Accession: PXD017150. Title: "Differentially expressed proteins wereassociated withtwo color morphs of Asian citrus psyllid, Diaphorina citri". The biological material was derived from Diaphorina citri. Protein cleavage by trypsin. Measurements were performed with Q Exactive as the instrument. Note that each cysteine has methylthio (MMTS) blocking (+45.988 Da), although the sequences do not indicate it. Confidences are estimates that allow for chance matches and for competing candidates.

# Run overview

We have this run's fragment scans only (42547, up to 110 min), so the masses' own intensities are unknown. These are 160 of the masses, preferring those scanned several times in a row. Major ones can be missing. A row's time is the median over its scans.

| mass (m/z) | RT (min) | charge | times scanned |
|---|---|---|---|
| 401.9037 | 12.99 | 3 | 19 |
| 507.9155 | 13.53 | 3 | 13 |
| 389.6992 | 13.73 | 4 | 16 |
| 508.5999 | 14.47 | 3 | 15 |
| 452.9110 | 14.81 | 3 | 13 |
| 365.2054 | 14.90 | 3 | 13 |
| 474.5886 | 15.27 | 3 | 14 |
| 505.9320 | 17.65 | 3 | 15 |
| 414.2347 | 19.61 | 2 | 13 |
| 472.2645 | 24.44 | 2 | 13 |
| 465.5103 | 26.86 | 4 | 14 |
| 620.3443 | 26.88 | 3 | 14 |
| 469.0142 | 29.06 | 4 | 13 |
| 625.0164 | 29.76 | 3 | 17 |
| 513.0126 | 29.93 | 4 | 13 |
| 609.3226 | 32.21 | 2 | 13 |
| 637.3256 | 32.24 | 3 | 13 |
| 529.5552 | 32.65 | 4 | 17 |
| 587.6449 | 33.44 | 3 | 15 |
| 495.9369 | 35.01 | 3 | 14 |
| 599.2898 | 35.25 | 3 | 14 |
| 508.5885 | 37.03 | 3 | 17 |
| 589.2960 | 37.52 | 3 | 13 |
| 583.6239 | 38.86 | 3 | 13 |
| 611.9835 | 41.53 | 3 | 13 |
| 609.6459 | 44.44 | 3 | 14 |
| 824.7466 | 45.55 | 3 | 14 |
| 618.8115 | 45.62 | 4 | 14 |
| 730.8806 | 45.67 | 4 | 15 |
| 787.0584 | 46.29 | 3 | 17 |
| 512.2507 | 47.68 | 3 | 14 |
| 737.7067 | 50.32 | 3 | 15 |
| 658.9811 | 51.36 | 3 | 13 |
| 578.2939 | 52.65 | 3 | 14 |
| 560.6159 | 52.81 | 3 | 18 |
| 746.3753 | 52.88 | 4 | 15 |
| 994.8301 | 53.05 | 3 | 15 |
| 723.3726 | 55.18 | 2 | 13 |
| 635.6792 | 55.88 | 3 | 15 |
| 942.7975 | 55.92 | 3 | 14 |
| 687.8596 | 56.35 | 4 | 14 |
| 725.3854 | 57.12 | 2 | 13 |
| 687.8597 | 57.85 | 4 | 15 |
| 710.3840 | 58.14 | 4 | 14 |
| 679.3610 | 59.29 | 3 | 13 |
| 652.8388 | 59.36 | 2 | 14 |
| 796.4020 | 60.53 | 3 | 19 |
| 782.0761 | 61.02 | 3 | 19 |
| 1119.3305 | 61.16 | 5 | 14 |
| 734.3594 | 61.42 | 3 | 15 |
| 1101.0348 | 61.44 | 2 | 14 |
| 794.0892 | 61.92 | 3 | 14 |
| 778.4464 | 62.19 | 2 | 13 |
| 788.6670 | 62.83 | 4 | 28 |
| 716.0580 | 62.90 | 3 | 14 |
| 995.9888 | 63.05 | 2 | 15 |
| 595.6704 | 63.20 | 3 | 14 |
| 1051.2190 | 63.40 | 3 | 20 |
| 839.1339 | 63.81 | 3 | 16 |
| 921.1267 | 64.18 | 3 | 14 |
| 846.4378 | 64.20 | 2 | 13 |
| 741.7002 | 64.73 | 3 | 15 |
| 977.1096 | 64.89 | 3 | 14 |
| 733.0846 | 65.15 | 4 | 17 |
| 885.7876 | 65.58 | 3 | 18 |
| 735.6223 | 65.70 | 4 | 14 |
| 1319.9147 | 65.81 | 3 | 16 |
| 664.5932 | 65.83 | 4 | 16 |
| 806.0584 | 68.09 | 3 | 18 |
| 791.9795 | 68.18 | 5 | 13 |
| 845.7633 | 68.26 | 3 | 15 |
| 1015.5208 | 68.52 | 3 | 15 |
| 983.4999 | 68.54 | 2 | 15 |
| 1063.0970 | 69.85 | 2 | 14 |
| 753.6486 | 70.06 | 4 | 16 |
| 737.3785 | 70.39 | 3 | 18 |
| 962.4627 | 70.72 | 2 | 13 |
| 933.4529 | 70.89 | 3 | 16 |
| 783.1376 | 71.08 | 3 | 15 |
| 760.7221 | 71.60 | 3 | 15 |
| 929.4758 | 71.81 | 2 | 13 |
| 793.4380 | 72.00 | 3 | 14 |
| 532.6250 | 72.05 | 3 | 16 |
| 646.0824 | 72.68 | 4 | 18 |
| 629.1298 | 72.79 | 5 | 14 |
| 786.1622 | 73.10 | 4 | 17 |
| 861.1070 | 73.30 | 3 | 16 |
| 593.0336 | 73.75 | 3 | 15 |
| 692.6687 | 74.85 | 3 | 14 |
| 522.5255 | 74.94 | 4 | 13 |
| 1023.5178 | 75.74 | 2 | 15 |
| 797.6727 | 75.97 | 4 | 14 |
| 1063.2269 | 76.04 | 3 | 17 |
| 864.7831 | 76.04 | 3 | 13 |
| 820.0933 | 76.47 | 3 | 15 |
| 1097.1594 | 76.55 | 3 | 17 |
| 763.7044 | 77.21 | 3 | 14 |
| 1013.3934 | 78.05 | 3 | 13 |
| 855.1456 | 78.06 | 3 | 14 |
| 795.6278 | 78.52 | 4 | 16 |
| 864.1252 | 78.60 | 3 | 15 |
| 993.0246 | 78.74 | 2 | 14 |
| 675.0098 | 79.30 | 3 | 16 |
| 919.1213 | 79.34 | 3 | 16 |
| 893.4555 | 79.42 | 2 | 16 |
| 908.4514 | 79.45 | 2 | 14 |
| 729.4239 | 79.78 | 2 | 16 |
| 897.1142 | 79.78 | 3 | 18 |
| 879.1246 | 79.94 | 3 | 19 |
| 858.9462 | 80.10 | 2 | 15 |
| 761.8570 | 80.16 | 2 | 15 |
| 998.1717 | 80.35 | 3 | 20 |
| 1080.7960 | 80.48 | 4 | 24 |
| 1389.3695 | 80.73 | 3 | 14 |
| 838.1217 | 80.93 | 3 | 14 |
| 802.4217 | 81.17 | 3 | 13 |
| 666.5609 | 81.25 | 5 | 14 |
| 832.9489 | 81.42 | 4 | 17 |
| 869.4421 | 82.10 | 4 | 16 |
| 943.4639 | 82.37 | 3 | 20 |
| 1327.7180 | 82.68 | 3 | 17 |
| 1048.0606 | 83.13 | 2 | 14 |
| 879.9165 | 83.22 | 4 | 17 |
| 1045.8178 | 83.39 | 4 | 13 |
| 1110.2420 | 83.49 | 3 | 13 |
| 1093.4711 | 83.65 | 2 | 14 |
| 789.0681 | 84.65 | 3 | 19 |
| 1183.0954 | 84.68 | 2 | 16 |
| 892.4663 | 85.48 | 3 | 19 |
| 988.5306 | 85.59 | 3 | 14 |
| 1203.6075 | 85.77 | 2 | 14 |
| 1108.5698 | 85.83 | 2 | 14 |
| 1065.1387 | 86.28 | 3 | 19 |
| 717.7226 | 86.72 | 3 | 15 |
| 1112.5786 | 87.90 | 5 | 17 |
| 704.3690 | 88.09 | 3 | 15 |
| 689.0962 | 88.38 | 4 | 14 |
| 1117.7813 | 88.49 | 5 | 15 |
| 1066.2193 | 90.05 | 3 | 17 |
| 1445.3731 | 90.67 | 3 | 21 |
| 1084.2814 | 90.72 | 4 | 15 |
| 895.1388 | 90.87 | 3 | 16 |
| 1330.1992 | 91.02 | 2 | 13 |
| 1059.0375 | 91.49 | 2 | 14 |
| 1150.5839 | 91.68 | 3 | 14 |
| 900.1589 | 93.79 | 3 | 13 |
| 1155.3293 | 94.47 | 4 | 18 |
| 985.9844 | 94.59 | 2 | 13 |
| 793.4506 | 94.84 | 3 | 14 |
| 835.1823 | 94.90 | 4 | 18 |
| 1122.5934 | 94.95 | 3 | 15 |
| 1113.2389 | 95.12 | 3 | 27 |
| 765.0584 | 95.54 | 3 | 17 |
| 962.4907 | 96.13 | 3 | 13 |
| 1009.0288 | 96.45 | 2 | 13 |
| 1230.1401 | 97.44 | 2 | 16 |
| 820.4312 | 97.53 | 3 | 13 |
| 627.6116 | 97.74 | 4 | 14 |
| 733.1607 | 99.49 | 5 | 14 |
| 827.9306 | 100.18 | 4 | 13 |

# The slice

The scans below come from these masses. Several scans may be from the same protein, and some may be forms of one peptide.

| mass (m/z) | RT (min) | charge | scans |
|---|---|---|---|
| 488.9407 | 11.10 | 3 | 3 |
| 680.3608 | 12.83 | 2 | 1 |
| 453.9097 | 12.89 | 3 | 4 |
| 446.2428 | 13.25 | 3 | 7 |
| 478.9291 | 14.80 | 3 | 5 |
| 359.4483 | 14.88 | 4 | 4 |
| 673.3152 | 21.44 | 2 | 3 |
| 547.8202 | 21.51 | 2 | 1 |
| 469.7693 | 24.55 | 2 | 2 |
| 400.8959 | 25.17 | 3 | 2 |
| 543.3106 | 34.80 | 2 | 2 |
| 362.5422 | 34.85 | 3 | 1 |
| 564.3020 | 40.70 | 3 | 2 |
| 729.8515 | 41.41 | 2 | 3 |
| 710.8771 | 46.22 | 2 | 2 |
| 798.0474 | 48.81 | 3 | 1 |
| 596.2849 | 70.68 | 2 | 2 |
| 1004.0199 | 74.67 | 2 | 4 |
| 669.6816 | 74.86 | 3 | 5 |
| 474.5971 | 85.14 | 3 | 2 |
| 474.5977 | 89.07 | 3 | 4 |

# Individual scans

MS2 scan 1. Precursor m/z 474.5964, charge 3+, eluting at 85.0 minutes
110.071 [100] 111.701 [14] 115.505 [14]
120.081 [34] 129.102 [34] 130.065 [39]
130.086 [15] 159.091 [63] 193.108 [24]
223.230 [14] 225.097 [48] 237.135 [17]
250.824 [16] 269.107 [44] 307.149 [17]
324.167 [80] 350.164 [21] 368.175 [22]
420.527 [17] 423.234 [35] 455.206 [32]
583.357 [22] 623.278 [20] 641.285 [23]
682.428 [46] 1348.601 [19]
Rank 1: HMVSWVVSHVLK
Match confidence: very high, 99%
From: ATP synthase subunit b (Q0PXW9)
Labelled peaks: 110.071 -> imm. H | 324.167 -> int. VSH | 159.091 -> imm. W | 225.097 -> int. SH | 682.428 -> y6 | 269.107 -> b2 | 423.234 -> int. VVSH | 129.102 -> y1-H2O | 455.206 -> b4 | 641.285 -> b5 | 583.357 -> y5 | 368.175 -> b3 | 350.164 -> b3-H2O | 623.278 -> b5-H2O | 237.135 -> int. HV | 130.086 -> y1-NH3

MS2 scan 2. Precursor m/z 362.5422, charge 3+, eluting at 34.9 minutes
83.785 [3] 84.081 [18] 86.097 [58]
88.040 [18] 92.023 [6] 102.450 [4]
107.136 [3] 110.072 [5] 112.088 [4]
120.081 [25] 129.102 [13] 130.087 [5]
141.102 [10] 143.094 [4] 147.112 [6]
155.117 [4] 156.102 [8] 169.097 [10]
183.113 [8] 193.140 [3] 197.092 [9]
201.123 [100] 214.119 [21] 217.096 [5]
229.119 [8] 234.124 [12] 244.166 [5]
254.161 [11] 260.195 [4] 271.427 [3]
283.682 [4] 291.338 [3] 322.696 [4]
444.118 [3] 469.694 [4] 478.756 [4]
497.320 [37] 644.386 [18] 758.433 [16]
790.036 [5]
Rank 1: DLVNFPRPK
Match confidence: very high, 99%
From: ATP synthase subunit b (Q0PXW9)
Labelled peaks: 201.123 -> a2 | 86.097 -> imm. L/I | 497.320 -> y4 | 120.081 -> imm. F | 214.119 -> int. VN | 84.081 -> imm. K-NH3 | 644.386 -> y5 | 88.040 -> a1 | 758.433 -> y6 | 129.102 -> y1-H2O | 254.161 -> int. PR | 229.119 -> b2 | 147.112 -> y1 | 130.087 -> y1-NH3 | 244.166 -> y2 | 322.696 -> y5++ | 112.088 -> imm. R-NH3

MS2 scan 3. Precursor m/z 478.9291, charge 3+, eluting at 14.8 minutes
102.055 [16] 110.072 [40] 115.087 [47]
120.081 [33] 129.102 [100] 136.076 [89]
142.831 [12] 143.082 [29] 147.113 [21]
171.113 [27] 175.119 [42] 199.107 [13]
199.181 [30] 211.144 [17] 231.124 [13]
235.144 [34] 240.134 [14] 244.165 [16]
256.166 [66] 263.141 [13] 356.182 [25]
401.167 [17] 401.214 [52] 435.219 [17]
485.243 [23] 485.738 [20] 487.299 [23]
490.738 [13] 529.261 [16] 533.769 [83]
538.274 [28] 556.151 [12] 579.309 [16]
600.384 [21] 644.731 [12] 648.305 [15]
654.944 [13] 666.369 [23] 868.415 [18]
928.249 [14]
Rank 1: AALLPTSDKHPER
Match confidence: very high, 99%
From: ATP synthase subunit b (Q0PXW9)
Labelled peaks: 533.769 -> y9++ | 256.166 -> b3 | 401.214 -> y3 | 115.087 -> a2 | 175.119 -> y1 | 110.072 -> imm. H | 143.082 -> b2 | 538.274 -> y4 | 485.243 -> y8++ | 666.369 -> y5 | 401.167 -> int. PTSD | 102.055 -> imm. E | 529.261 -> int. PTSDK

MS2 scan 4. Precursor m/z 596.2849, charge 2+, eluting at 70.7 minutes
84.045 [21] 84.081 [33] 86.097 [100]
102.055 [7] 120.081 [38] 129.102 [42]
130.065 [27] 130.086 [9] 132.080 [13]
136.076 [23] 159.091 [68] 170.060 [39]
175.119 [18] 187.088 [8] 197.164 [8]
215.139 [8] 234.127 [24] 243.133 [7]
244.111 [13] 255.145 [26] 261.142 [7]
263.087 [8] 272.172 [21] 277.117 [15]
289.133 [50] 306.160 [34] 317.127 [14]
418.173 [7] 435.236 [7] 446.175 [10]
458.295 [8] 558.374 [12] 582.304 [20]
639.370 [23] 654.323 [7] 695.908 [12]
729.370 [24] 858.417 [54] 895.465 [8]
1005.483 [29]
Rank 1: WFEFFYPR
Match confidence: very high, 99%
From: ATP synthase subunit b (Q0PXW9)
Labelled peaks: 159.091 -> imm. W | 858.417 -> y6 | 120.081 -> imm. F | 306.160 -> a2 | 1005.483 -> y7 | 255.145 -> y2-NH3 | 729.370 -> y5 | 136.076 -> imm. Y | 272.172 -> y2 | 84.045 -> imm. E-H2O | 582.304 -> y4 | 175.119 -> y1 | 277.117 -> int. FE | 102.055 -> imm. E | 435.236 -> y3

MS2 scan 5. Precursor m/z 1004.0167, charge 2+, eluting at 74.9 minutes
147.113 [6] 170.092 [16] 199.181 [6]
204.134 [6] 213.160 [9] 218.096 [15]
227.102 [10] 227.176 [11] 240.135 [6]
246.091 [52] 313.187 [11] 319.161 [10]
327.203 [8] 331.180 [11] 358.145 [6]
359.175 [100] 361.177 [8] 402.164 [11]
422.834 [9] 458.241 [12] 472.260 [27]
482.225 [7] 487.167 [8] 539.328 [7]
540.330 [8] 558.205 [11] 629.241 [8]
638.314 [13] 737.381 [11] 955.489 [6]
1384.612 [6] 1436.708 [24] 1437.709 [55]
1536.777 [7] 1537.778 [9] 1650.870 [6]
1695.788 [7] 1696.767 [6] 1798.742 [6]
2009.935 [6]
Rank 1: NMIIVPEMVGSVVGVYN(+0.98)GK
Match confidence: very high, 98%
From: 40S ribosomal protein S15 (Q0PXY4)
Labelled peaks: 359.175 -> b3 | 246.091 -> b2 | 472.260 -> b4 | 1436.708 -> y14 | 218.096 -> a2 | 638.314 -> y6 | 331.180 -> a3 | 737.381 -> y7 | 227.176 -> int. II | 227.102 -> int. PE | 319.161 -> y3 | 213.160 -> int. IV | 482.225 -> y4 | 147.113 -> y1 | 358.145 -> int. PEM | 199.181 -> int. II-CO | 204.134 -> y2

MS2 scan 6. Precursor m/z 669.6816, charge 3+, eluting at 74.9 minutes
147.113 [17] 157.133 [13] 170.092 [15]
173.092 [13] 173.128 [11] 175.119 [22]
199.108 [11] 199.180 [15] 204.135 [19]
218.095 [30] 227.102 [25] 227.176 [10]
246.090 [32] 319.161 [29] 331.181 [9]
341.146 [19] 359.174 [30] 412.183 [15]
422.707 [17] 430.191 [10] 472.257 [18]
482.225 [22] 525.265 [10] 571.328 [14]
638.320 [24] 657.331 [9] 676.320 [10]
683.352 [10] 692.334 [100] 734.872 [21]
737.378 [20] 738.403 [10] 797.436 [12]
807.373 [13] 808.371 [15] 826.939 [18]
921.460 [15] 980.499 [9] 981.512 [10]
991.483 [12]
The same neutral mass as scan 5, in a different charge state and at about the same time. Recurring here: scan 5's b3, b4, y1, y2, y3, y4, y6 and y7.
Rank 1: NMIIVPEMVGSVVGVYN(+0.98)GK
Match confidence: very high, 99%
From: 40S ribosomal protein S15 (Q0PXY4)
Labelled peaks: 246.090 -> b2 | 359.174 -> b3 | 218.095 -> a2 | 319.161 -> y3 | 638.320 -> y6 | 482.225 -> y4 | 737.378 -> y7 | 204.135 -> y2 | 472.257 -> b4 | 147.113 -> y1 | 571.328 -> b5 | 980.499 -> y10 | 331.181 -> a3

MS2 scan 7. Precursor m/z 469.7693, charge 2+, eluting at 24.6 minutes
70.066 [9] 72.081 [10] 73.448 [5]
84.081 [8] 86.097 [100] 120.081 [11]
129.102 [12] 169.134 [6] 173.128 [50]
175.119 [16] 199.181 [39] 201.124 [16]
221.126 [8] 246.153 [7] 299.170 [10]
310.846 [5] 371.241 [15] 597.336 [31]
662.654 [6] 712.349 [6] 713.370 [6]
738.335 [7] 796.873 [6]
Rank 1: LIDPEPVR
Match confidence: high, 95%
From: ATP synthase subunit b (Q0PXW9)
Labelled peaks: 86.097 -> imm. L/I | 199.181 -> a2 | 597.336 -> y5 | 175.119 -> y1 | 371.241 -> y3 | 299.170 -> y5++ | 72.081 -> imm. V | 70.066 -> imm. P

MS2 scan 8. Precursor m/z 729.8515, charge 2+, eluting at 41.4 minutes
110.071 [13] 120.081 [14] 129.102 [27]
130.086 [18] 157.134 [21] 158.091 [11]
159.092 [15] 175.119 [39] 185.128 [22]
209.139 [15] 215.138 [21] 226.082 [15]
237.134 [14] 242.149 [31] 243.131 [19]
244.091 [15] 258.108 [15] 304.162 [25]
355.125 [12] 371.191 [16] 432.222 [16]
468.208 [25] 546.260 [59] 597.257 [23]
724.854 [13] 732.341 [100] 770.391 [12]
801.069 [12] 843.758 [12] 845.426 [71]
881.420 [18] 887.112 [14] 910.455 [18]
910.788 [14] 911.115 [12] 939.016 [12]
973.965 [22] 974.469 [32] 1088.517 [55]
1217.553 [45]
Rank 1: GAIENELWNQER
Match confidence: very high, 99%
From: ATP synthase subunit b (Q0PXW9)
Labelled peaks: 732.341 -> y5 | 845.426 -> y6 | 546.260 -> y4 | 1088.517 -> y8 | 1217.553 -> y9 | 175.119 -> y1 | 974.469 -> y7 | 242.149 -> b3 | 304.162 -> y2 | 468.208 -> b5-NH3 | 597.257 -> b6-NH3 | 185.128 -> int. AI | 215.138 -> int. IE-CO | 157.134 -> int. AI-CO | 243.131 -> int. IE | 432.222 -> y3 | 371.191 -> b4 | 159.092 -> imm. W | 244.091 -> int. EN | 258.108 -> int. QE | 226.082 -> int. EN-H2O | 158.091 -> y1-NH3

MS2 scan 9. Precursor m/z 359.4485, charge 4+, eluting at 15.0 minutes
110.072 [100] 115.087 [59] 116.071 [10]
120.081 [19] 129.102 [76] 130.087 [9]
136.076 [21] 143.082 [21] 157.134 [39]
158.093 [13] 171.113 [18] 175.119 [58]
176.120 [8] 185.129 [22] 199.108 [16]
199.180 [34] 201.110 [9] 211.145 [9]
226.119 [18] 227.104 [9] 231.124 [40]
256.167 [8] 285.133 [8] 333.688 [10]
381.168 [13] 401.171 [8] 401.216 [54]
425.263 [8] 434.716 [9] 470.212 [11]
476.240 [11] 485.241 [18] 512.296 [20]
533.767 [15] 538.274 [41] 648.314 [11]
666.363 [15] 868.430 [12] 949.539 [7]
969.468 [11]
The same neutral mass as scan 3, at another charge and at about the same time. Recurring here: scan 3's b2, b3, y1, y3, y4, y5, y8++ and y9++.
Rank 1: AALLPTSDKHPER
Match confidence: very high, 99%
From: ATP synthase subunit b (Q0PXW9)
Labelled peaks: 110.072 -> imm. H | 115.087 -> a2 | 175.119 -> y1 | 401.216 -> y3 | 538.274 -> y4 | 157.134 -> int. AL-CO | 185.129 -> int. AL | 143.082 -> b2 | 171.113 -> int. PT-CO | 485.241 -> y8++ | 199.108 -> int. PT | 533.767 -> y9++ | 666.363 -> y5 | 158.093 -> y1-NH3 | 868.430 -> y7 | 969.468 -> y8 | 476.240 -> y8-H2O++ | 333.688 -> y5++ | 211.145 -> int. LP | 227.104 -> int. PE | 201.110 -> y3++ | 434.716 -> y7++ | 256.167 -> b3

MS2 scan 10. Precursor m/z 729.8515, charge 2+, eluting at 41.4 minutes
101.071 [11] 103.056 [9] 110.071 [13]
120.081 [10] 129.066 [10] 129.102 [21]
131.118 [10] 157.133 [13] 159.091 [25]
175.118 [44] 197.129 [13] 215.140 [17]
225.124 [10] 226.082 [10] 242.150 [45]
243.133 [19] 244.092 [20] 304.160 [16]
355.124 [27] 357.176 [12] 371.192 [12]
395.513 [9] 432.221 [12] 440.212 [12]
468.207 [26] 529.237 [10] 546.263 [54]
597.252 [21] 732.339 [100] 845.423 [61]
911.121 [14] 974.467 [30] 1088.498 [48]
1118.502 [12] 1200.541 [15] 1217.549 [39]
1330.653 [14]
The same precursor as scan 8 and at about the same time. The peaks in common include that scan's y2, y3, y4, y5, y6, y7, y8 and y9.
Rank 1: GAIENELWNQER
Match confidence: very high, 99%
From: ATP synthase subunit b (Q0PXW9)
Labelled peaks: 732.339 -> y5 | 845.423 -> y6 | 546.263 -> y4 | 1088.498 -> y8 | 242.150 -> b3 | 175.118 -> y1 | 1217.549 -> y9 | 974.467 -> y7 | 468.207 -> b5-NH3 | 159.091 -> imm. W | 597.252 -> b6-NH3 | 244.092 -> int. EN | 243.133 -> int. IE | 215.140 -> int. IE-CO | 304.160 -> y2 | 371.192 -> b4 | 357.176 -> int. IEN | 432.221 -> y3 | 101.071 -> a2 | 529.237 -> y4-NH3 | 225.124 -> int. IE-H2O | 129.066 -> b2 | 226.082 -> int. EN-H2O

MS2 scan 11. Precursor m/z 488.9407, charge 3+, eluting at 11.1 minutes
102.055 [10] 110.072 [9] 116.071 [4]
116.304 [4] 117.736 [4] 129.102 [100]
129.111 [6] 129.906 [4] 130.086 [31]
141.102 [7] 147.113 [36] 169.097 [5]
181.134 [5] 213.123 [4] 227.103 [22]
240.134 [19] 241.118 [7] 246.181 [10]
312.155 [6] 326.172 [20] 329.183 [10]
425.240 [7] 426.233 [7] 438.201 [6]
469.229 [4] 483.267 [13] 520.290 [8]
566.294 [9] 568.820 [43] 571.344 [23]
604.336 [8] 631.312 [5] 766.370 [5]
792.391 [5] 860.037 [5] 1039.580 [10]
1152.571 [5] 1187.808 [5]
Rank 1: KEAPPNEKPEVVK
Match confidence: very high, 99%
From: 40S ribosomal protein S15 (Q0PXY4)
Labelled peaks: 129.102 -> y1-H2O | 568.820 -> y10++ | 147.113 -> y1 | 130.086 -> y1-NH3 | 571.344 -> y5 | 227.103 -> int. PE | 326.172 -> int. PEV | 240.134 -> b2-H2O | 483.267 -> precursor-NH3+++ | 246.181 -> y2 | 329.183 -> b3 | 1039.580 -> y9 | 102.055 -> imm. E | 566.294 -> int. PPNEK | 520.290 -> y9++ | 604.336 -> y11++ | 425.240 -> int. PEVV | 141.102 -> int. AP-CO | 241.118 -> b2-NH3 | 426.233 -> b4 | 312.155 -> b3-NH3 | 438.201 -> int. PPNE | 766.370 -> b7 | 169.097 -> int. AP

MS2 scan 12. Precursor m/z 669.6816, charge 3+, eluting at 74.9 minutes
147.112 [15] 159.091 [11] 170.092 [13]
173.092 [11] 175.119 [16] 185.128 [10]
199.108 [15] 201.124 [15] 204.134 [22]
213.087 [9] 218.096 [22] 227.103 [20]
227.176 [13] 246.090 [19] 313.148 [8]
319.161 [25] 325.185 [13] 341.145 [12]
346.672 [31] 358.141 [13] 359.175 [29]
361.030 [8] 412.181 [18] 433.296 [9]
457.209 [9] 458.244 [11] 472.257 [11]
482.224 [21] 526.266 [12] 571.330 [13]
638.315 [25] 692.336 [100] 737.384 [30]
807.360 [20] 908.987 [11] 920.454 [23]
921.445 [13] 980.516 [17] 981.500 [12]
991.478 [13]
Same precursor as scan 6 and at about the same time. The peaks in common include that scan's b4, b5, y1, y2, y3, y4, y6 and y7.
Rank 1: NMIIVPEMVGSVVGVYN(+0.98)GK
Match confidence: very high, 99%
From: 40S ribosomal protein S15 (Q0PXY4)
Labelled peaks: 737.384 -> y7 | 359.175 -> b3 | 319.161 -> y3 | 638.315 -> y6 | 204.134 -> y2 | 218.096 -> a2 | 482.224 -> y4 | 246.090 -> b2 | 147.112 -> y1 | 358.141 -> int. PEM | 571.330 -> b5 | 472.257 -> b4 | 457.209 -> int. VPEM

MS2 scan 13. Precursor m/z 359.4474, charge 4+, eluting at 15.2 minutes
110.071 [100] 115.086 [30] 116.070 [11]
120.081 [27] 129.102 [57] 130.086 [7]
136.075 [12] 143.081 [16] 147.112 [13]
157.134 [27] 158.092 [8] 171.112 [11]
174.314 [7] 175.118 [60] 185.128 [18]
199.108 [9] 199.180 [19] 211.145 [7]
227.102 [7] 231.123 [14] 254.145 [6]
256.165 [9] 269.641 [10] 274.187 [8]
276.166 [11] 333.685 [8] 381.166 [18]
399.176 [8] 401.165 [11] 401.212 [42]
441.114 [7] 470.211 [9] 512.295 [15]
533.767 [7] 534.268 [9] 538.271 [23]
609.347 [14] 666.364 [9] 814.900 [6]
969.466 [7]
The same precursor as scan 9 and at about the same time. The peaks in common include scan 9's b3, y1, y3, y4, y5, y5++, y8 and y9++.
Rank 1: AALLPTSDKHPER
Match confidence: very high, 99%
From: ATP synthase subunit b (Q0PXW9)
Labelled peaks: 110.071 -> imm. H | 175.118 -> y1 | 401.212 -> y3 | 115.086 -> a2 | 157.134 -> int. AL-CO | 538.271 -> y4 | 185.128 -> int. AL | 143.081 -> b2 | 401.165 -> int. PTSD | 171.112 -> int. PT-CO | 269.641 -> y4++ | 666.364 -> y5 | 199.108 -> int. PT | 256.165 -> b3 | 534.268 -> y9++ 13C | 158.092 -> y1-NH3 | 333.685 -> y5++ | 211.145 -> int. LP | 533.767 -> y9++ | 227.102 -> int. PE | 969.466 -> y8

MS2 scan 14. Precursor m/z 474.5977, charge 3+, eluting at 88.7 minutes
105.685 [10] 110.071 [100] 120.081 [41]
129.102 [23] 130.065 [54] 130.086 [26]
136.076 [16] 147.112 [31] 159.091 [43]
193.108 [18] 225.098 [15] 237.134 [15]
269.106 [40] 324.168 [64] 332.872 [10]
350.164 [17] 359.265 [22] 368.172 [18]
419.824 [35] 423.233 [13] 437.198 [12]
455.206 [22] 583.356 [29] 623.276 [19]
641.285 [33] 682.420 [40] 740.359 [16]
The same precursor as scan 1, but 4 min later. Recurring here: scan 1's b2, b3, b4, b5, y5 and y6.
Rank 1: HMVSWVVSHVLK
Match confidence: very high, 99%
From: ATP synthase subunit b (Q0PXW9)
Labelled peaks: 110.071 -> imm. H | 324.168 -> int. VSH | 159.091 -> imm. W | 682.420 -> y6 | 269.106 -> b2 | 641.285 -> b5 | 147.112 -> y1 | 583.356 -> y5 | 130.086 -> y1-NH3 | 129.102 -> y1-H2O | 359.265 -> y3 | 455.206 -> b4 | 623.276 -> b5-H2O | 368.172 -> b3 | 350.164 -> b3-H2O | 740.359 -> b6 | 225.098 -> int. SH | 237.134 -> int. HV | 423.233 -> int. VVSH | 437.198 -> b4-H2O

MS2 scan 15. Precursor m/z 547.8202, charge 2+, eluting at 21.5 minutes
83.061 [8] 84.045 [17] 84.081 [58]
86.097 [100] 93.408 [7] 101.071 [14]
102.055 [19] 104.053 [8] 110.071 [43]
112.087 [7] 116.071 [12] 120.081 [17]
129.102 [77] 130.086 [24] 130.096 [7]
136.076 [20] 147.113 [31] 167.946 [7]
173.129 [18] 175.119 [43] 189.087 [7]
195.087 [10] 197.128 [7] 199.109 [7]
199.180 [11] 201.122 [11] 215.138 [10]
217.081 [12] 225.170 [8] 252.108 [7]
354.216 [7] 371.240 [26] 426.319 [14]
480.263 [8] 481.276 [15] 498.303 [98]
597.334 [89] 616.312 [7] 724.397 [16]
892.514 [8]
Rank 1: RLIDPEPVR
Match confidence: low, 40%
From: ATP synthase subunit b (Q0PXW9), if the peptide is right
Labelled peaks: 86.097 -> imm. L/I | 498.303 -> b4 | 597.334 -> y5 | 175.119 -> y1 | 371.240 -> y3 | 102.055 -> imm. E | 84.045 -> imm. E-H2O | 724.397 -> b6 | 481.276 -> b4-NH3 | 354.216 -> y3-NH3 | 197.128 -> int. PV | 112.087 -> imm. R-NH3

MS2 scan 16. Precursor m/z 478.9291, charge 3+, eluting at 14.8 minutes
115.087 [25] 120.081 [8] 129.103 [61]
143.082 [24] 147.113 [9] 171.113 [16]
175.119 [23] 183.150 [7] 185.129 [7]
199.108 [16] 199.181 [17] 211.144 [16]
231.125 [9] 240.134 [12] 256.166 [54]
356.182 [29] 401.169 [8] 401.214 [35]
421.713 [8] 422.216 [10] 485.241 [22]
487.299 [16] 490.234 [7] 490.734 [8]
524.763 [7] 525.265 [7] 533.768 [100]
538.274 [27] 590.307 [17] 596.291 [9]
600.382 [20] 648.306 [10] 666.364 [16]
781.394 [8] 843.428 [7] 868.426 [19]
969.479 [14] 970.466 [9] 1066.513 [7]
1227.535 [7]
Same precursor as scan 3 and at about the same time. Recurring here: scan 3's b2, b3, y1, y3, y4, y5, y8++ and y9++.
Rank 1: AALLPTSDKHPER
Match confidence: very high, 99%
From: ATP synthase subunit b (Q0PXW9)
Labelled peaks: 533.768 -> y9++ | 256.166 -> b3 | 401.214 -> y3 | 538.274 -> y4 | 115.087 -> a2 | 143.082 -> b2 | 175.119 -> y1 | 485.241 -> y8++ | 868.426 -> y7 | 590.307 -> y10++ | 666.364 -> y5 | 199.108 -> int. PT | 211.144 -> int. LP | 171.113 -> int. PT-CO | 969.479 -> y8 | 401.169 -> int. PTSD | 781.394 -> y6 | 185.129 -> int. AL | 525.265 -> y9-H2O++ 13C | 524.763 -> y9-H2O++ | 183.150 -> int. LP-CO

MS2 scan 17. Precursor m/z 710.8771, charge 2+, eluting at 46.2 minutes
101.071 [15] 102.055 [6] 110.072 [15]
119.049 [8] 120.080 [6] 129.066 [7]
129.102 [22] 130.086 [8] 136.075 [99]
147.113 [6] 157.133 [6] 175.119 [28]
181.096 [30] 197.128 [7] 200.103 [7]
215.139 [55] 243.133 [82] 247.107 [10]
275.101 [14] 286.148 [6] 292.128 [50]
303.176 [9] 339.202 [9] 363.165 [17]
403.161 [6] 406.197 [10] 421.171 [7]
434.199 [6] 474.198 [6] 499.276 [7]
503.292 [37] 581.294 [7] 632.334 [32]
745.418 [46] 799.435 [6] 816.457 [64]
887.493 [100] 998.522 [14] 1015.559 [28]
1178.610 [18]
Rank 1: LEYQAALESIQR
Match confidence: very high, 99%
From: ATP synthase subunit b (Q0PXW9)
Labelled peaks: 887.493 -> y8 | 136.075 -> imm. Y | 243.133 -> b2 | 816.457 -> y7 | 215.139 -> a2 | 292.128 -> int. YQ | 745.418 -> y6 | 503.292 -> y4 | 632.334 -> y5 | 1015.559 -> y9 | 175.119 -> y1 | 1178.610 -> y10 | 363.165 -> int. YQA | 101.071 -> imm. Q | 998.522 -> y9-NH3 | 406.197 -> b3 | 303.176 -> y2 | 499.276 -> y9-H2O++ | 200.103 -> int. QA | 421.171 -> int. EYQ | 581.294 -> y10-NH3++ | 799.435 -> y7-NH3 | 286.148 -> y2-NH3 | 102.055 -> imm. E | 403.161 -> int. EYQ-H2O

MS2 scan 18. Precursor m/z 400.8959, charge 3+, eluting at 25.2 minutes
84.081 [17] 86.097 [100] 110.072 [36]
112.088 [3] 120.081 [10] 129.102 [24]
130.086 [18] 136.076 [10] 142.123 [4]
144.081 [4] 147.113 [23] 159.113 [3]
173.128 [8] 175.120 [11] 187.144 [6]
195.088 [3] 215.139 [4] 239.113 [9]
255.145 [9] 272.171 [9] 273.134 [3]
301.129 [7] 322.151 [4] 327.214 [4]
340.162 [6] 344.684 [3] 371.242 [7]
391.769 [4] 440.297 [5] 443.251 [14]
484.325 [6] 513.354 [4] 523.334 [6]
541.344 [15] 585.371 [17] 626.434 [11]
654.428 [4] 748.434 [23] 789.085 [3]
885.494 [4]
Rank 1: ITTHYTIVPR
Match confidence: very high, 99%
From: Electron transfer flavoprotein-ubiquinone oxidoreductase (LOC103507071, A0A3Q0INE9)
Labelled peaks: 86.097 -> imm. L/I | 110.072 -> imm. H | 748.434 -> y6 | 585.371 -> y5 | 443.251 -> y7++ | 175.120 -> y1 | 136.076 -> imm. Y | 255.145 -> y2-NH3 | 239.113 -> int. TH | 272.171 -> y2 | 301.129 -> int. HY | 371.242 -> y3 | 340.162 -> int. TTH | 187.144 -> a2 | 484.325 -> y4 | 885.494 -> y7 | 215.139 -> b2 | 322.151 -> int. TTH-H2O | 112.088 -> imm. R-NH3 | 273.134 -> int. HY-CO

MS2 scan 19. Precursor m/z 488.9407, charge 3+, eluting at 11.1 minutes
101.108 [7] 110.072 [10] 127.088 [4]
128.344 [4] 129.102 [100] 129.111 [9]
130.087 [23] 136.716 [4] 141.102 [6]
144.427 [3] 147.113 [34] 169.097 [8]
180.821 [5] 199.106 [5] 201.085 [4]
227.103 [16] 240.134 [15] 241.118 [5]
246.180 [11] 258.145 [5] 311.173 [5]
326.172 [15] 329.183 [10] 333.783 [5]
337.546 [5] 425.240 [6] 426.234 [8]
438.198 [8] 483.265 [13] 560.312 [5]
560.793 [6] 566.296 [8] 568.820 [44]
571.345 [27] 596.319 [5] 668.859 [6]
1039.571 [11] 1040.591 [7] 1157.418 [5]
The same precursor as scan 11 and at about the same time. Recurring here: scan 11's b3, b4, y1, y2, y5, y9 and y10++.
Rank 1: KEAPPNEKPEVVK
Match confidence: very high, 99%
From: 40S ribosomal protein S15 (Q0PXY4)
Labelled peaks: 129.102 -> y1-H2O | 568.820 -> y10++ | 147.113 -> y1 | 571.345 -> y5 | 130.087 -> y1-NH3 | 227.103 -> int. PE | 326.172 -> int. PEV | 240.134 -> b2-H2O | 483.265 -> precursor-NH3+++ | 246.180 -> y2 | 1039.571 -> y9 | 329.183 -> b3 | 566.296 -> int. PPNEK | 438.198 -> int. PPNE | 169.097 -> int. AP | 426.234 -> b4 | 101.108 -> a1 | 141.102 -> int. AP-CO | 668.859 -> y12++ | 425.240 -> int. PEVV | 258.145 -> b2 | 560.312 -> y10-NH3++ | 241.118 -> b2-NH3 | 311.173 -> b3-H2O | 199.106 -> int. PE-CO | 201.085 -> int. EA

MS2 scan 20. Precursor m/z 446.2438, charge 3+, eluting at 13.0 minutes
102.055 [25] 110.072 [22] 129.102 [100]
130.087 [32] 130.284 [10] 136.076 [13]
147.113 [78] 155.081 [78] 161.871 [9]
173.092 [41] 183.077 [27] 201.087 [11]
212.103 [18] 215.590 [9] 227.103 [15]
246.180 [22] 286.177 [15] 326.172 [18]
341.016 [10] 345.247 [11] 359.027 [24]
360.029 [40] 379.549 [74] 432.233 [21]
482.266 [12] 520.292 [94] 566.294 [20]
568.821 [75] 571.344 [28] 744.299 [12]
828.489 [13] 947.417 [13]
Against scan 11, this peptide measures about 128.09 Da lighter. Recurring here: scan 11's y1, y2, y5, y9++ and y10++. Shifted by that mass: that scan's b3 to 201.087 (b2 here).
Rank 1: EAPPNEKPEVVK
Match confidence: very high, 99%
From: 40S ribosomal protein S15 (Q0PXY4)
Labelled peaks: 129.102 -> y1-H2O | 520.292 -> y9++ | 147.113 -> y1 | 568.821 -> y10++ | 379.549 -> y10+++ | 173.092 -> a2 | 130.087 -> y1-NH3 | 571.344 -> y5 | 183.077 -> b2-H2O | 102.055 -> a1 | 246.180 -> y2 | 566.294 -> int. PPNEK | 212.103 -> int. PN | 326.172 -> int. PEV | 227.103 -> int. PE | 286.177 -> y5++ | 828.489 -> y7 | 345.247 -> y3 | 201.087 -> b2

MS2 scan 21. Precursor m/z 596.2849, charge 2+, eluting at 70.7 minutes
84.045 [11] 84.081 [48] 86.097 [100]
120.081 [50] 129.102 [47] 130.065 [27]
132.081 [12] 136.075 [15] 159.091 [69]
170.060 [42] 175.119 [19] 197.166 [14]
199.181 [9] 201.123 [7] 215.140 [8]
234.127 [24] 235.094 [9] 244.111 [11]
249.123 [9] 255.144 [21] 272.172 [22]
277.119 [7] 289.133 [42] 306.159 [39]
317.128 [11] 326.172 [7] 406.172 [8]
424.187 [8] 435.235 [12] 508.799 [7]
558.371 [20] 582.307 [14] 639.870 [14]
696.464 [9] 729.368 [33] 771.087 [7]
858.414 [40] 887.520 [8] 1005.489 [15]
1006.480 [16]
Same precursor as scan 4 and at about the same time. Shared peaks include that scan's y1, y2, y3, y4, y5, y6 and y7.
Rank 1: WFEFFYPR
Match confidence: very high, 99%
From: ATP synthase subunit b (Q0PXW9)
Labelled peaks: 159.091 -> imm. W | 120.081 -> imm. F | 858.414 -> y6 | 306.159 -> a2 | 729.368 -> y5 | 272.172 -> y2 | 255.144 -> y2-NH3 | 175.119 -> y1 | 1005.489 -> y7 | 136.075 -> imm. Y | 582.307 -> y4 | 435.235 -> y3 | 84.045 -> imm. E-H2O | 424.187 -> int. FEF

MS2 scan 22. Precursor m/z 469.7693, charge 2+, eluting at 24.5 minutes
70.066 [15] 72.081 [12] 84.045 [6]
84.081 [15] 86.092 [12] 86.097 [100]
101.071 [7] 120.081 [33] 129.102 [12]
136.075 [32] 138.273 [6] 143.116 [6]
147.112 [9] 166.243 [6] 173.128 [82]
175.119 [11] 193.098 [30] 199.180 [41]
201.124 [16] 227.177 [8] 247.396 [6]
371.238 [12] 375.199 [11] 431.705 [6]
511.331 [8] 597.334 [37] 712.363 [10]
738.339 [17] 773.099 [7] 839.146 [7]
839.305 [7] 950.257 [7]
Same precursor as scan 7 and at about the same time. Recurring here: that scan's y1, y3 and y5.
Rank 1: LIDPEPVR
Match confidence: high, 95%
From: ATP synthase subunit b (Q0PXW9)
Labelled peaks: 86.097 -> imm. L/I | 199.180 -> a2 | 597.334 -> y5 | 70.066 -> imm. P | 72.081 -> imm. V | 371.238 -> y3 | 175.119 -> y1 | 712.363 -> y6 | 227.177 -> b2 | 84.045 -> imm. E-H2O

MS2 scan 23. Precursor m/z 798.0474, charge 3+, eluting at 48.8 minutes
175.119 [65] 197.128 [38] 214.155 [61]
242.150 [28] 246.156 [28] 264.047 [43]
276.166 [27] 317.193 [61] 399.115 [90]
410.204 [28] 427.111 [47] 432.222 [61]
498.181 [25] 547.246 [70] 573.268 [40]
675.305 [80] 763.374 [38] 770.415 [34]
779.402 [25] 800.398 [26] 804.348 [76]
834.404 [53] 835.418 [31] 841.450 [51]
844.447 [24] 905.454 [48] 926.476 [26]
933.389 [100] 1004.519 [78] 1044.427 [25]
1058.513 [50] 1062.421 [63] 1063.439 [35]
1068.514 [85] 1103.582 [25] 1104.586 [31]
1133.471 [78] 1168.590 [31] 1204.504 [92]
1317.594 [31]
Rank 1: QLANYLDKEIAAEEEQDDAAR
Match confidence: very high, 99%
From: ATP synthase subunit b (Q0PXW9)
Labelled peaks: 933.389 -> y8 | 1204.504 -> y11 | 675.305 -> y6 | 1133.471 -> y10 | 804.348 -> y7 | 547.246 -> y5 | 175.119 -> y1 | 214.155 -> a2 | 432.222 -> y4 | 317.193 -> y3 | 1058.513 -> b9-NH3 | 573.268 -> b5-NH3 | 1317.594 -> y12 | 246.156 -> y2 | 410.204 -> b4-NH3 | 242.150 -> b2 | 800.398 -> b7-H2O | 1044.427 -> y9-H2O

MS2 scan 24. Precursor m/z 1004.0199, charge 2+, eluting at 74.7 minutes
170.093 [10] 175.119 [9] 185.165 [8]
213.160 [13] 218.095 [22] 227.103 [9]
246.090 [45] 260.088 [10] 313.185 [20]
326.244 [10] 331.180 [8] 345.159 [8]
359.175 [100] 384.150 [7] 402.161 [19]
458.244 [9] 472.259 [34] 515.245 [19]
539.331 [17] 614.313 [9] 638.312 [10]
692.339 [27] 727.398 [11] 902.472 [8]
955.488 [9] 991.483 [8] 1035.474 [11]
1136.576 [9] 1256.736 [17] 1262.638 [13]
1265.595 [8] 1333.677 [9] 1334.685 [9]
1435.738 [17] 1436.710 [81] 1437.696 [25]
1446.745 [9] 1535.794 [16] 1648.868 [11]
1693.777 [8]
The same neutral mass as scan 6, at another charge and at about the same time. Recurring here: that scan's b2, b3, b4 and y6.
Rank 1: NMIIVPEMVGSVVGVYN(+0.98)GK
Match confidence: low, 60%
From: 40S ribosomal protein S15 (Q0PXY4), if the peptide is right
Labelled peaks: 359.175 -> b3 | 1436.710 -> y14 | 246.090 -> b2 | 472.259 -> b4 | 218.095 -> a2 | 1535.794 -> y15 | 213.160 -> int. IV | 1648.868 -> y16 | 638.312 -> y6 | 326.244 -> int. IIV | 227.103 -> int. PE | 331.180 -> a3 | 185.165 -> int. IV-CO

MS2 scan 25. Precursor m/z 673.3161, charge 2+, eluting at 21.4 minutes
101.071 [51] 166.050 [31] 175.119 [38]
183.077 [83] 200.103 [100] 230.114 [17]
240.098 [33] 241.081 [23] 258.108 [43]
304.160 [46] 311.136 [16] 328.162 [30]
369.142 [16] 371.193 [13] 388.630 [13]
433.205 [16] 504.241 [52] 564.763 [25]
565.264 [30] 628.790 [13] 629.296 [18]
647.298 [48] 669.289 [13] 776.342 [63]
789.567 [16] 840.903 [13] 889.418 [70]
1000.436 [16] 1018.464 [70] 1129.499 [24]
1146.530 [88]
Rank 1: no reliable match

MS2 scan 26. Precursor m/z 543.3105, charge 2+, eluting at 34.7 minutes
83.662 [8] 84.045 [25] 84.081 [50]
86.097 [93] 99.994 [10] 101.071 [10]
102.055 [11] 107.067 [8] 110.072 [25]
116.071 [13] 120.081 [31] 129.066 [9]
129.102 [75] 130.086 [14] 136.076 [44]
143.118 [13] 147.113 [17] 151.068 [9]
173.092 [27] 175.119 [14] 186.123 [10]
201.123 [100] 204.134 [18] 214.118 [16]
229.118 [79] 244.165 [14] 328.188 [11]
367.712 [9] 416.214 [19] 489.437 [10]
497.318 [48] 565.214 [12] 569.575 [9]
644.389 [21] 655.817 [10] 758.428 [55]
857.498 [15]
The same neutral mass as scan 2, in a different charge state and at about the same time. Shared peaks include that scan's b2, y1, y2, y4, y5 and y6.
Rank 1: DLVNFPRPK
Match confidence: very high, 99%
From: ATP synthase subunit b (Q0PXW9)
Labelled peaks: 201.123 -> a2 | 86.097 -> imm. L/I | 229.118 -> b2 | 129.102 -> y1-H2O | 758.428 -> y6 | 84.081 -> imm. K-NH3 | 497.318 -> y4 | 120.081 -> imm. F | 644.389 -> y5 | 147.113 -> y1 | 214.118 -> int. VN | 857.498 -> y7 | 244.165 -> y2 | 130.086 -> y1-NH3 | 328.188 -> b3 | 186.123 -> int. VN-CO

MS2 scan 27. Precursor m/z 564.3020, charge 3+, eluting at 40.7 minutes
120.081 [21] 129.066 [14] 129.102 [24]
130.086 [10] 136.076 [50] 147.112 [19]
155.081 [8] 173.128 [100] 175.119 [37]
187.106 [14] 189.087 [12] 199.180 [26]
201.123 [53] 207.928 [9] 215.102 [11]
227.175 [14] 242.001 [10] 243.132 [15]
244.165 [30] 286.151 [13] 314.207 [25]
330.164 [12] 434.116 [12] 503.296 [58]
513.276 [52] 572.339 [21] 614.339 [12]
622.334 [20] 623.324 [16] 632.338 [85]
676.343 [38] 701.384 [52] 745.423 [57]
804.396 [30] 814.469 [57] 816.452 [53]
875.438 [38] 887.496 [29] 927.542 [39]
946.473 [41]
Compared with scan 17, the neutral mass is about 270.14 Da heavier. Shared peaks include scan 17's y1, y4, y5, y6, y7 and y8. Shifted by that mass: scan 17's b2 to 513.276 (b4 here), b3 to 676.343 (b5 here).
Rank 1: NRLEYQAALESIQR
Match confidence: very high, 99%
From: ATP synthase subunit b (Q0PXW9)
Labelled peaks: 632.338 -> y5 | 503.296 -> y4 | 745.423 -> y6 | 816.452 -> y7 | 513.276 -> b4 | 136.076 -> imm. Y | 946.473 -> b8 | 676.343 -> b5 | 875.438 -> b7 | 175.119 -> y1 | 804.396 -> b6 | 887.496 -> y8 | 243.132 -> int. LE | 286.151 -> y2-NH3 | 330.164 -> b5-NH3++
Probably mixed in: SIILESQLPK (2+), giving 147.112 -> y1 | 201.123 -> b2 | 244.165 -> y2 | 314.207 -> b3 | 572.339 -> y5 | 701.384 -> y6 | 814.469 -> y7

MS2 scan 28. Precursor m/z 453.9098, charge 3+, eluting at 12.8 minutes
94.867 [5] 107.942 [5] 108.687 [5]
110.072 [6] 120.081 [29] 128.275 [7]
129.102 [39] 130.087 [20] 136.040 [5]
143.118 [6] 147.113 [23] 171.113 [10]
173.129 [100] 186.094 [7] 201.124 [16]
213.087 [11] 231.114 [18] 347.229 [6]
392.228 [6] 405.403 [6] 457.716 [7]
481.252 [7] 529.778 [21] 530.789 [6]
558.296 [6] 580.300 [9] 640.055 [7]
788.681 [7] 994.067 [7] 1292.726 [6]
Rank 1: SITPDQDKQSIK
Match confidence: high, 90%
From: ATP synthase subunit b (Q0PXW9)
Labelled peaks: 173.129 -> a2 | 129.102 -> y1-H2O | 147.113 -> y1 | 529.778 -> y9++ | 130.087 -> y1-NH3 | 201.124 -> b2 | 213.087 -> int. PD | 580.300 -> y10++ | 481.252 -> y8++ | 347.229 -> y3

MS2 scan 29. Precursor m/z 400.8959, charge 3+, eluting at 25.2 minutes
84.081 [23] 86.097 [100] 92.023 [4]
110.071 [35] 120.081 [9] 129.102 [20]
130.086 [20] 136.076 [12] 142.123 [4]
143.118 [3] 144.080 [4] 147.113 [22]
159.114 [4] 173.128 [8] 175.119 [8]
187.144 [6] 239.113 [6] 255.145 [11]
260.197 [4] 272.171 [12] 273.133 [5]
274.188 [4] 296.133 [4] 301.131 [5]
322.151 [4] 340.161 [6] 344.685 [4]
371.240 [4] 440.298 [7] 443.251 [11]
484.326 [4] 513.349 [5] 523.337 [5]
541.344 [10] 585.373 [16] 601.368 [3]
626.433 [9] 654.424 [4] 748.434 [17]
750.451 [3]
Same precursor as scan 18 and at about the same time. The peaks in common include scan 18's y1, y2, y3, y4, y5, y6 and y7++.
Rank 1: ITTHYTIVPR
Match confidence: very high, 99%
From: Electron transfer flavoprotein-ubiquinone oxidoreductase (LOC103507071, A0A3Q0INE9)
Labelled peaks: 86.097 -> imm. L/I | 110.071 -> imm. H | 748.434 -> y6 | 585.373 -> y5 | 136.076 -> imm. Y | 272.171 -> y2 | 443.251 -> y7++ | 255.145 -> y2-NH3 | 175.119 -> y1 | 239.113 -> int. TH | 187.144 -> a2 | 340.161 -> int. TTH | 273.133 -> int. HY-CO | 301.131 -> int. HY | 371.240 -> y3 | 322.151 -> int. TTH-H2O | 484.326 -> y4

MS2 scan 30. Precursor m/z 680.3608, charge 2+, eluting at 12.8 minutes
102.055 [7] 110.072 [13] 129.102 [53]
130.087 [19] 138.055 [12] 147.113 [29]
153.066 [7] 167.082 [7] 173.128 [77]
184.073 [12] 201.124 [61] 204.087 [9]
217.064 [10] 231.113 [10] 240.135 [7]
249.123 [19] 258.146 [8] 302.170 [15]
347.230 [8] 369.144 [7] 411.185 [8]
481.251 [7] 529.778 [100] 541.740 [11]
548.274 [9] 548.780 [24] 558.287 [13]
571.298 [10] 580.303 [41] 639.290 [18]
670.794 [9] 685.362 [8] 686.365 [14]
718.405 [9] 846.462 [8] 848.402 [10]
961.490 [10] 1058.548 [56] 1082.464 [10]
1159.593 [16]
Same neutral mass as scan 28, in a different charge state and at about the same time. Shared peaks include that scan's b2, y1, y3, y8++, y9++ and y10++.
Rank 1: SITPDQDKQSIK
Match confidence: very high, 99%
From: ATP synthase subunit b (Q0PXW9)
Labelled peaks: 529.778 -> y9++ | 173.128 -> a2 | 201.124 -> b2 | 1058.548 -> y9 | 129.102 -> y1-H2O | 580.303 -> y10++ | 147.113 -> y1 | 130.087 -> y1-NH3 | 1159.593 -> y10 | 302.170 -> b3 | 961.490 -> y8 | 571.298 -> y10-H2O++ | 718.405 -> y6 | 846.462 -> y7 | 347.230 -> y3 | 481.251 -> y8++

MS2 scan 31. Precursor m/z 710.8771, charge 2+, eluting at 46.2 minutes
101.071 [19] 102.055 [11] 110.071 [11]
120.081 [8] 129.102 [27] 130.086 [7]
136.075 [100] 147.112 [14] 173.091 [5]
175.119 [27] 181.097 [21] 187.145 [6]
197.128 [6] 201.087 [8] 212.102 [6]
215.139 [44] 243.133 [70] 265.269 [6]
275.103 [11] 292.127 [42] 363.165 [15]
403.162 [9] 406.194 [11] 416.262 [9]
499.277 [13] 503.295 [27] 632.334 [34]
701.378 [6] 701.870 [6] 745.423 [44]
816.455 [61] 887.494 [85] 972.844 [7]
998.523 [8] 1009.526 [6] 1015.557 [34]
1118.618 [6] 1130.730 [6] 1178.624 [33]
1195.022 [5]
Same precursor as scan 17 and at about the same time. The peaks in common include that scan's y1, y4, y5, y6, y7, y8, y9 and y10.
Rank 1: LEYQAALESIQR
Match confidence: very high, 99%
From: ATP synthase subunit b (Q0PXW9)
Labelled peaks: 136.075 -> imm. Y | 887.494 -> y8 | 243.133 -> b2 | 816.455 -> y7 | 745.423 -> y6 | 215.139 -> a2 | 292.127 -> int. YQ | 1015.557 -> y9 | 632.334 -> y5 | 1178.624 -> y10 | 503.295 -> y4 | 175.119 -> y1 | 101.071 -> imm. Q | 363.165 -> int. YQA | 499.277 -> y9-H2O++ | 102.055 -> imm. E | 406.194 -> b3 | 416.262 -> y3 | 998.523 -> y9-NH3 | 701.870 -> precursor-H2O++

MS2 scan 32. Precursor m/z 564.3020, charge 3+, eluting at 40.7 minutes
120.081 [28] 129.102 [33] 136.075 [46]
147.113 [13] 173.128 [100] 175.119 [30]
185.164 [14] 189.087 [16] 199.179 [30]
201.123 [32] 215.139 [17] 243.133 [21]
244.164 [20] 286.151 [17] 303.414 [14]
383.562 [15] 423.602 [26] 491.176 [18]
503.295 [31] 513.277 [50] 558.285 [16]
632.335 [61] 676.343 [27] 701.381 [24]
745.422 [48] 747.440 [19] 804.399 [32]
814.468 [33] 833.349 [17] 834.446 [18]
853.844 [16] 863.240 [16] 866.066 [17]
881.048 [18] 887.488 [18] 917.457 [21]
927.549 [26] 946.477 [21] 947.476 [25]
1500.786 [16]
The same precursor as scan 27 and at about the same time. The peaks in common include scan 27's b5, b6, b8, y1, y4, y5, y6 and y8.
Rank 1: NRLEYQAALESIQR
Match confidence: very high, 99%
From: ATP synthase subunit b (Q0PXW9)
Labelled peaks: 632.335 -> y5 | 513.277 -> b4 | 745.422 -> y6 | 136.075 -> imm. Y | 804.399 -> b6 | 503.295 -> y4 | 175.119 -> y1 | 676.343 -> b5 | 946.477 -> b8 | 887.488 -> y8 | 286.151 -> y2-NH3

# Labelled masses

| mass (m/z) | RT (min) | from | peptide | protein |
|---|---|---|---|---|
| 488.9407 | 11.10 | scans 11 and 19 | KEAPPNEKPEVVK | 40S ribosomal protein S15 (Q0PXY4) |
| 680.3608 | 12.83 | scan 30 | SITPDQDKQSIK | ATP synthase subunit b (Q0PXW9) |
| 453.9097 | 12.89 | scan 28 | SITPDQDKQSIK | ATP synthase subunit b (Q0PXW9) |
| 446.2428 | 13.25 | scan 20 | EAPPNEKPEVVK | 40S ribosomal protein S15 (Q0PXY4) |
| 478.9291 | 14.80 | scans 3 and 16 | AALLPTSDKHPER | ATP synthase subunit b (Q0PXW9) |
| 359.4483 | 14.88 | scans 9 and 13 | AALLPTSDKHPER | ATP synthase subunit b (Q0PXW9) |
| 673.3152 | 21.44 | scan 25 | unassigned | - |
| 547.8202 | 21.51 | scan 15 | RLIDPEPVR (only a guess) | ATP synthase subunit b (Q0PXW9), if the peptide is right |
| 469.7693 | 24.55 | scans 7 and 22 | LIDPEPVR | ATP synthase subunit b (Q0PXW9) |
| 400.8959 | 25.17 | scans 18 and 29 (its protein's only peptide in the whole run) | ITTHYTIVPR | Electron transfer flavoprotein-ubiquinone oxidoreductase (A0A3Q0INE9) (rests on one peptide) |
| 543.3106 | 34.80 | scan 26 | DLVNFPRPK | ATP synthase subunit b (Q0PXW9) |
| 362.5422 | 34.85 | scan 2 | DLVNFPRPK | ATP synthase subunit b (Q0PXW9) |
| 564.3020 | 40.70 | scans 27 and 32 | NRLEYQAALESIQR | ATP synthase subunit b (Q0PXW9) |
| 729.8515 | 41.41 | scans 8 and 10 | GAIENELWNQER | ATP synthase subunit b (Q0PXW9) |
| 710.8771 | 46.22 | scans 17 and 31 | LEYQAALESIQR | ATP synthase subunit b (Q0PXW9) |
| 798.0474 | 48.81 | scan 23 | QLANYLDKEIAAEEEQDDAAR | ATP synthase subunit b (Q0PXW9) |
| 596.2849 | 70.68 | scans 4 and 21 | WFEFFYPR | ATP synthase subunit b (Q0PXW9) |
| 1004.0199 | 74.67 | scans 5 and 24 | NMIIVPEMVGSVVGVYN(+0.98)GK | 40S ribosomal protein S15 (Q0PXY4) |
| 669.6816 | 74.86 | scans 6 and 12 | NMIIVPEMVGSVVGVYN(+0.98)GK | 40S ribosomal protein S15 (Q0PXY4) |
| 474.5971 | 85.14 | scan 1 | HMVSWVVSHVLK | ATP synthase subunit b (Q0PXW9) |
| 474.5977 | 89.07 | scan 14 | HMVSWVVSHVLK | ATP synthase subunit b (Q0PXW9) |

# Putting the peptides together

- Scans 1, 2, 3, 4, 7, 8, 9, 10, 13, 14, 16, 17, 21, 22, 23, 26, 27, 28, 30, 31 and 32: 10 peptides of ATP synthase subunit b (Q0PXW9). These scans cover residues 24-45, 47-54, 62-69, 118-138, 147-158, 194-207 and 213-236 of its 249 residues. Scan 15 may belong here too.
- Scans 5, 6, 11, 12, 19 and 20: 3 peptides of 40S ribosomal protein S15 (Q0PXY4). These scans cover residues 67-79 and 84-102 of its 147 residues. Scan 24 may belong here too.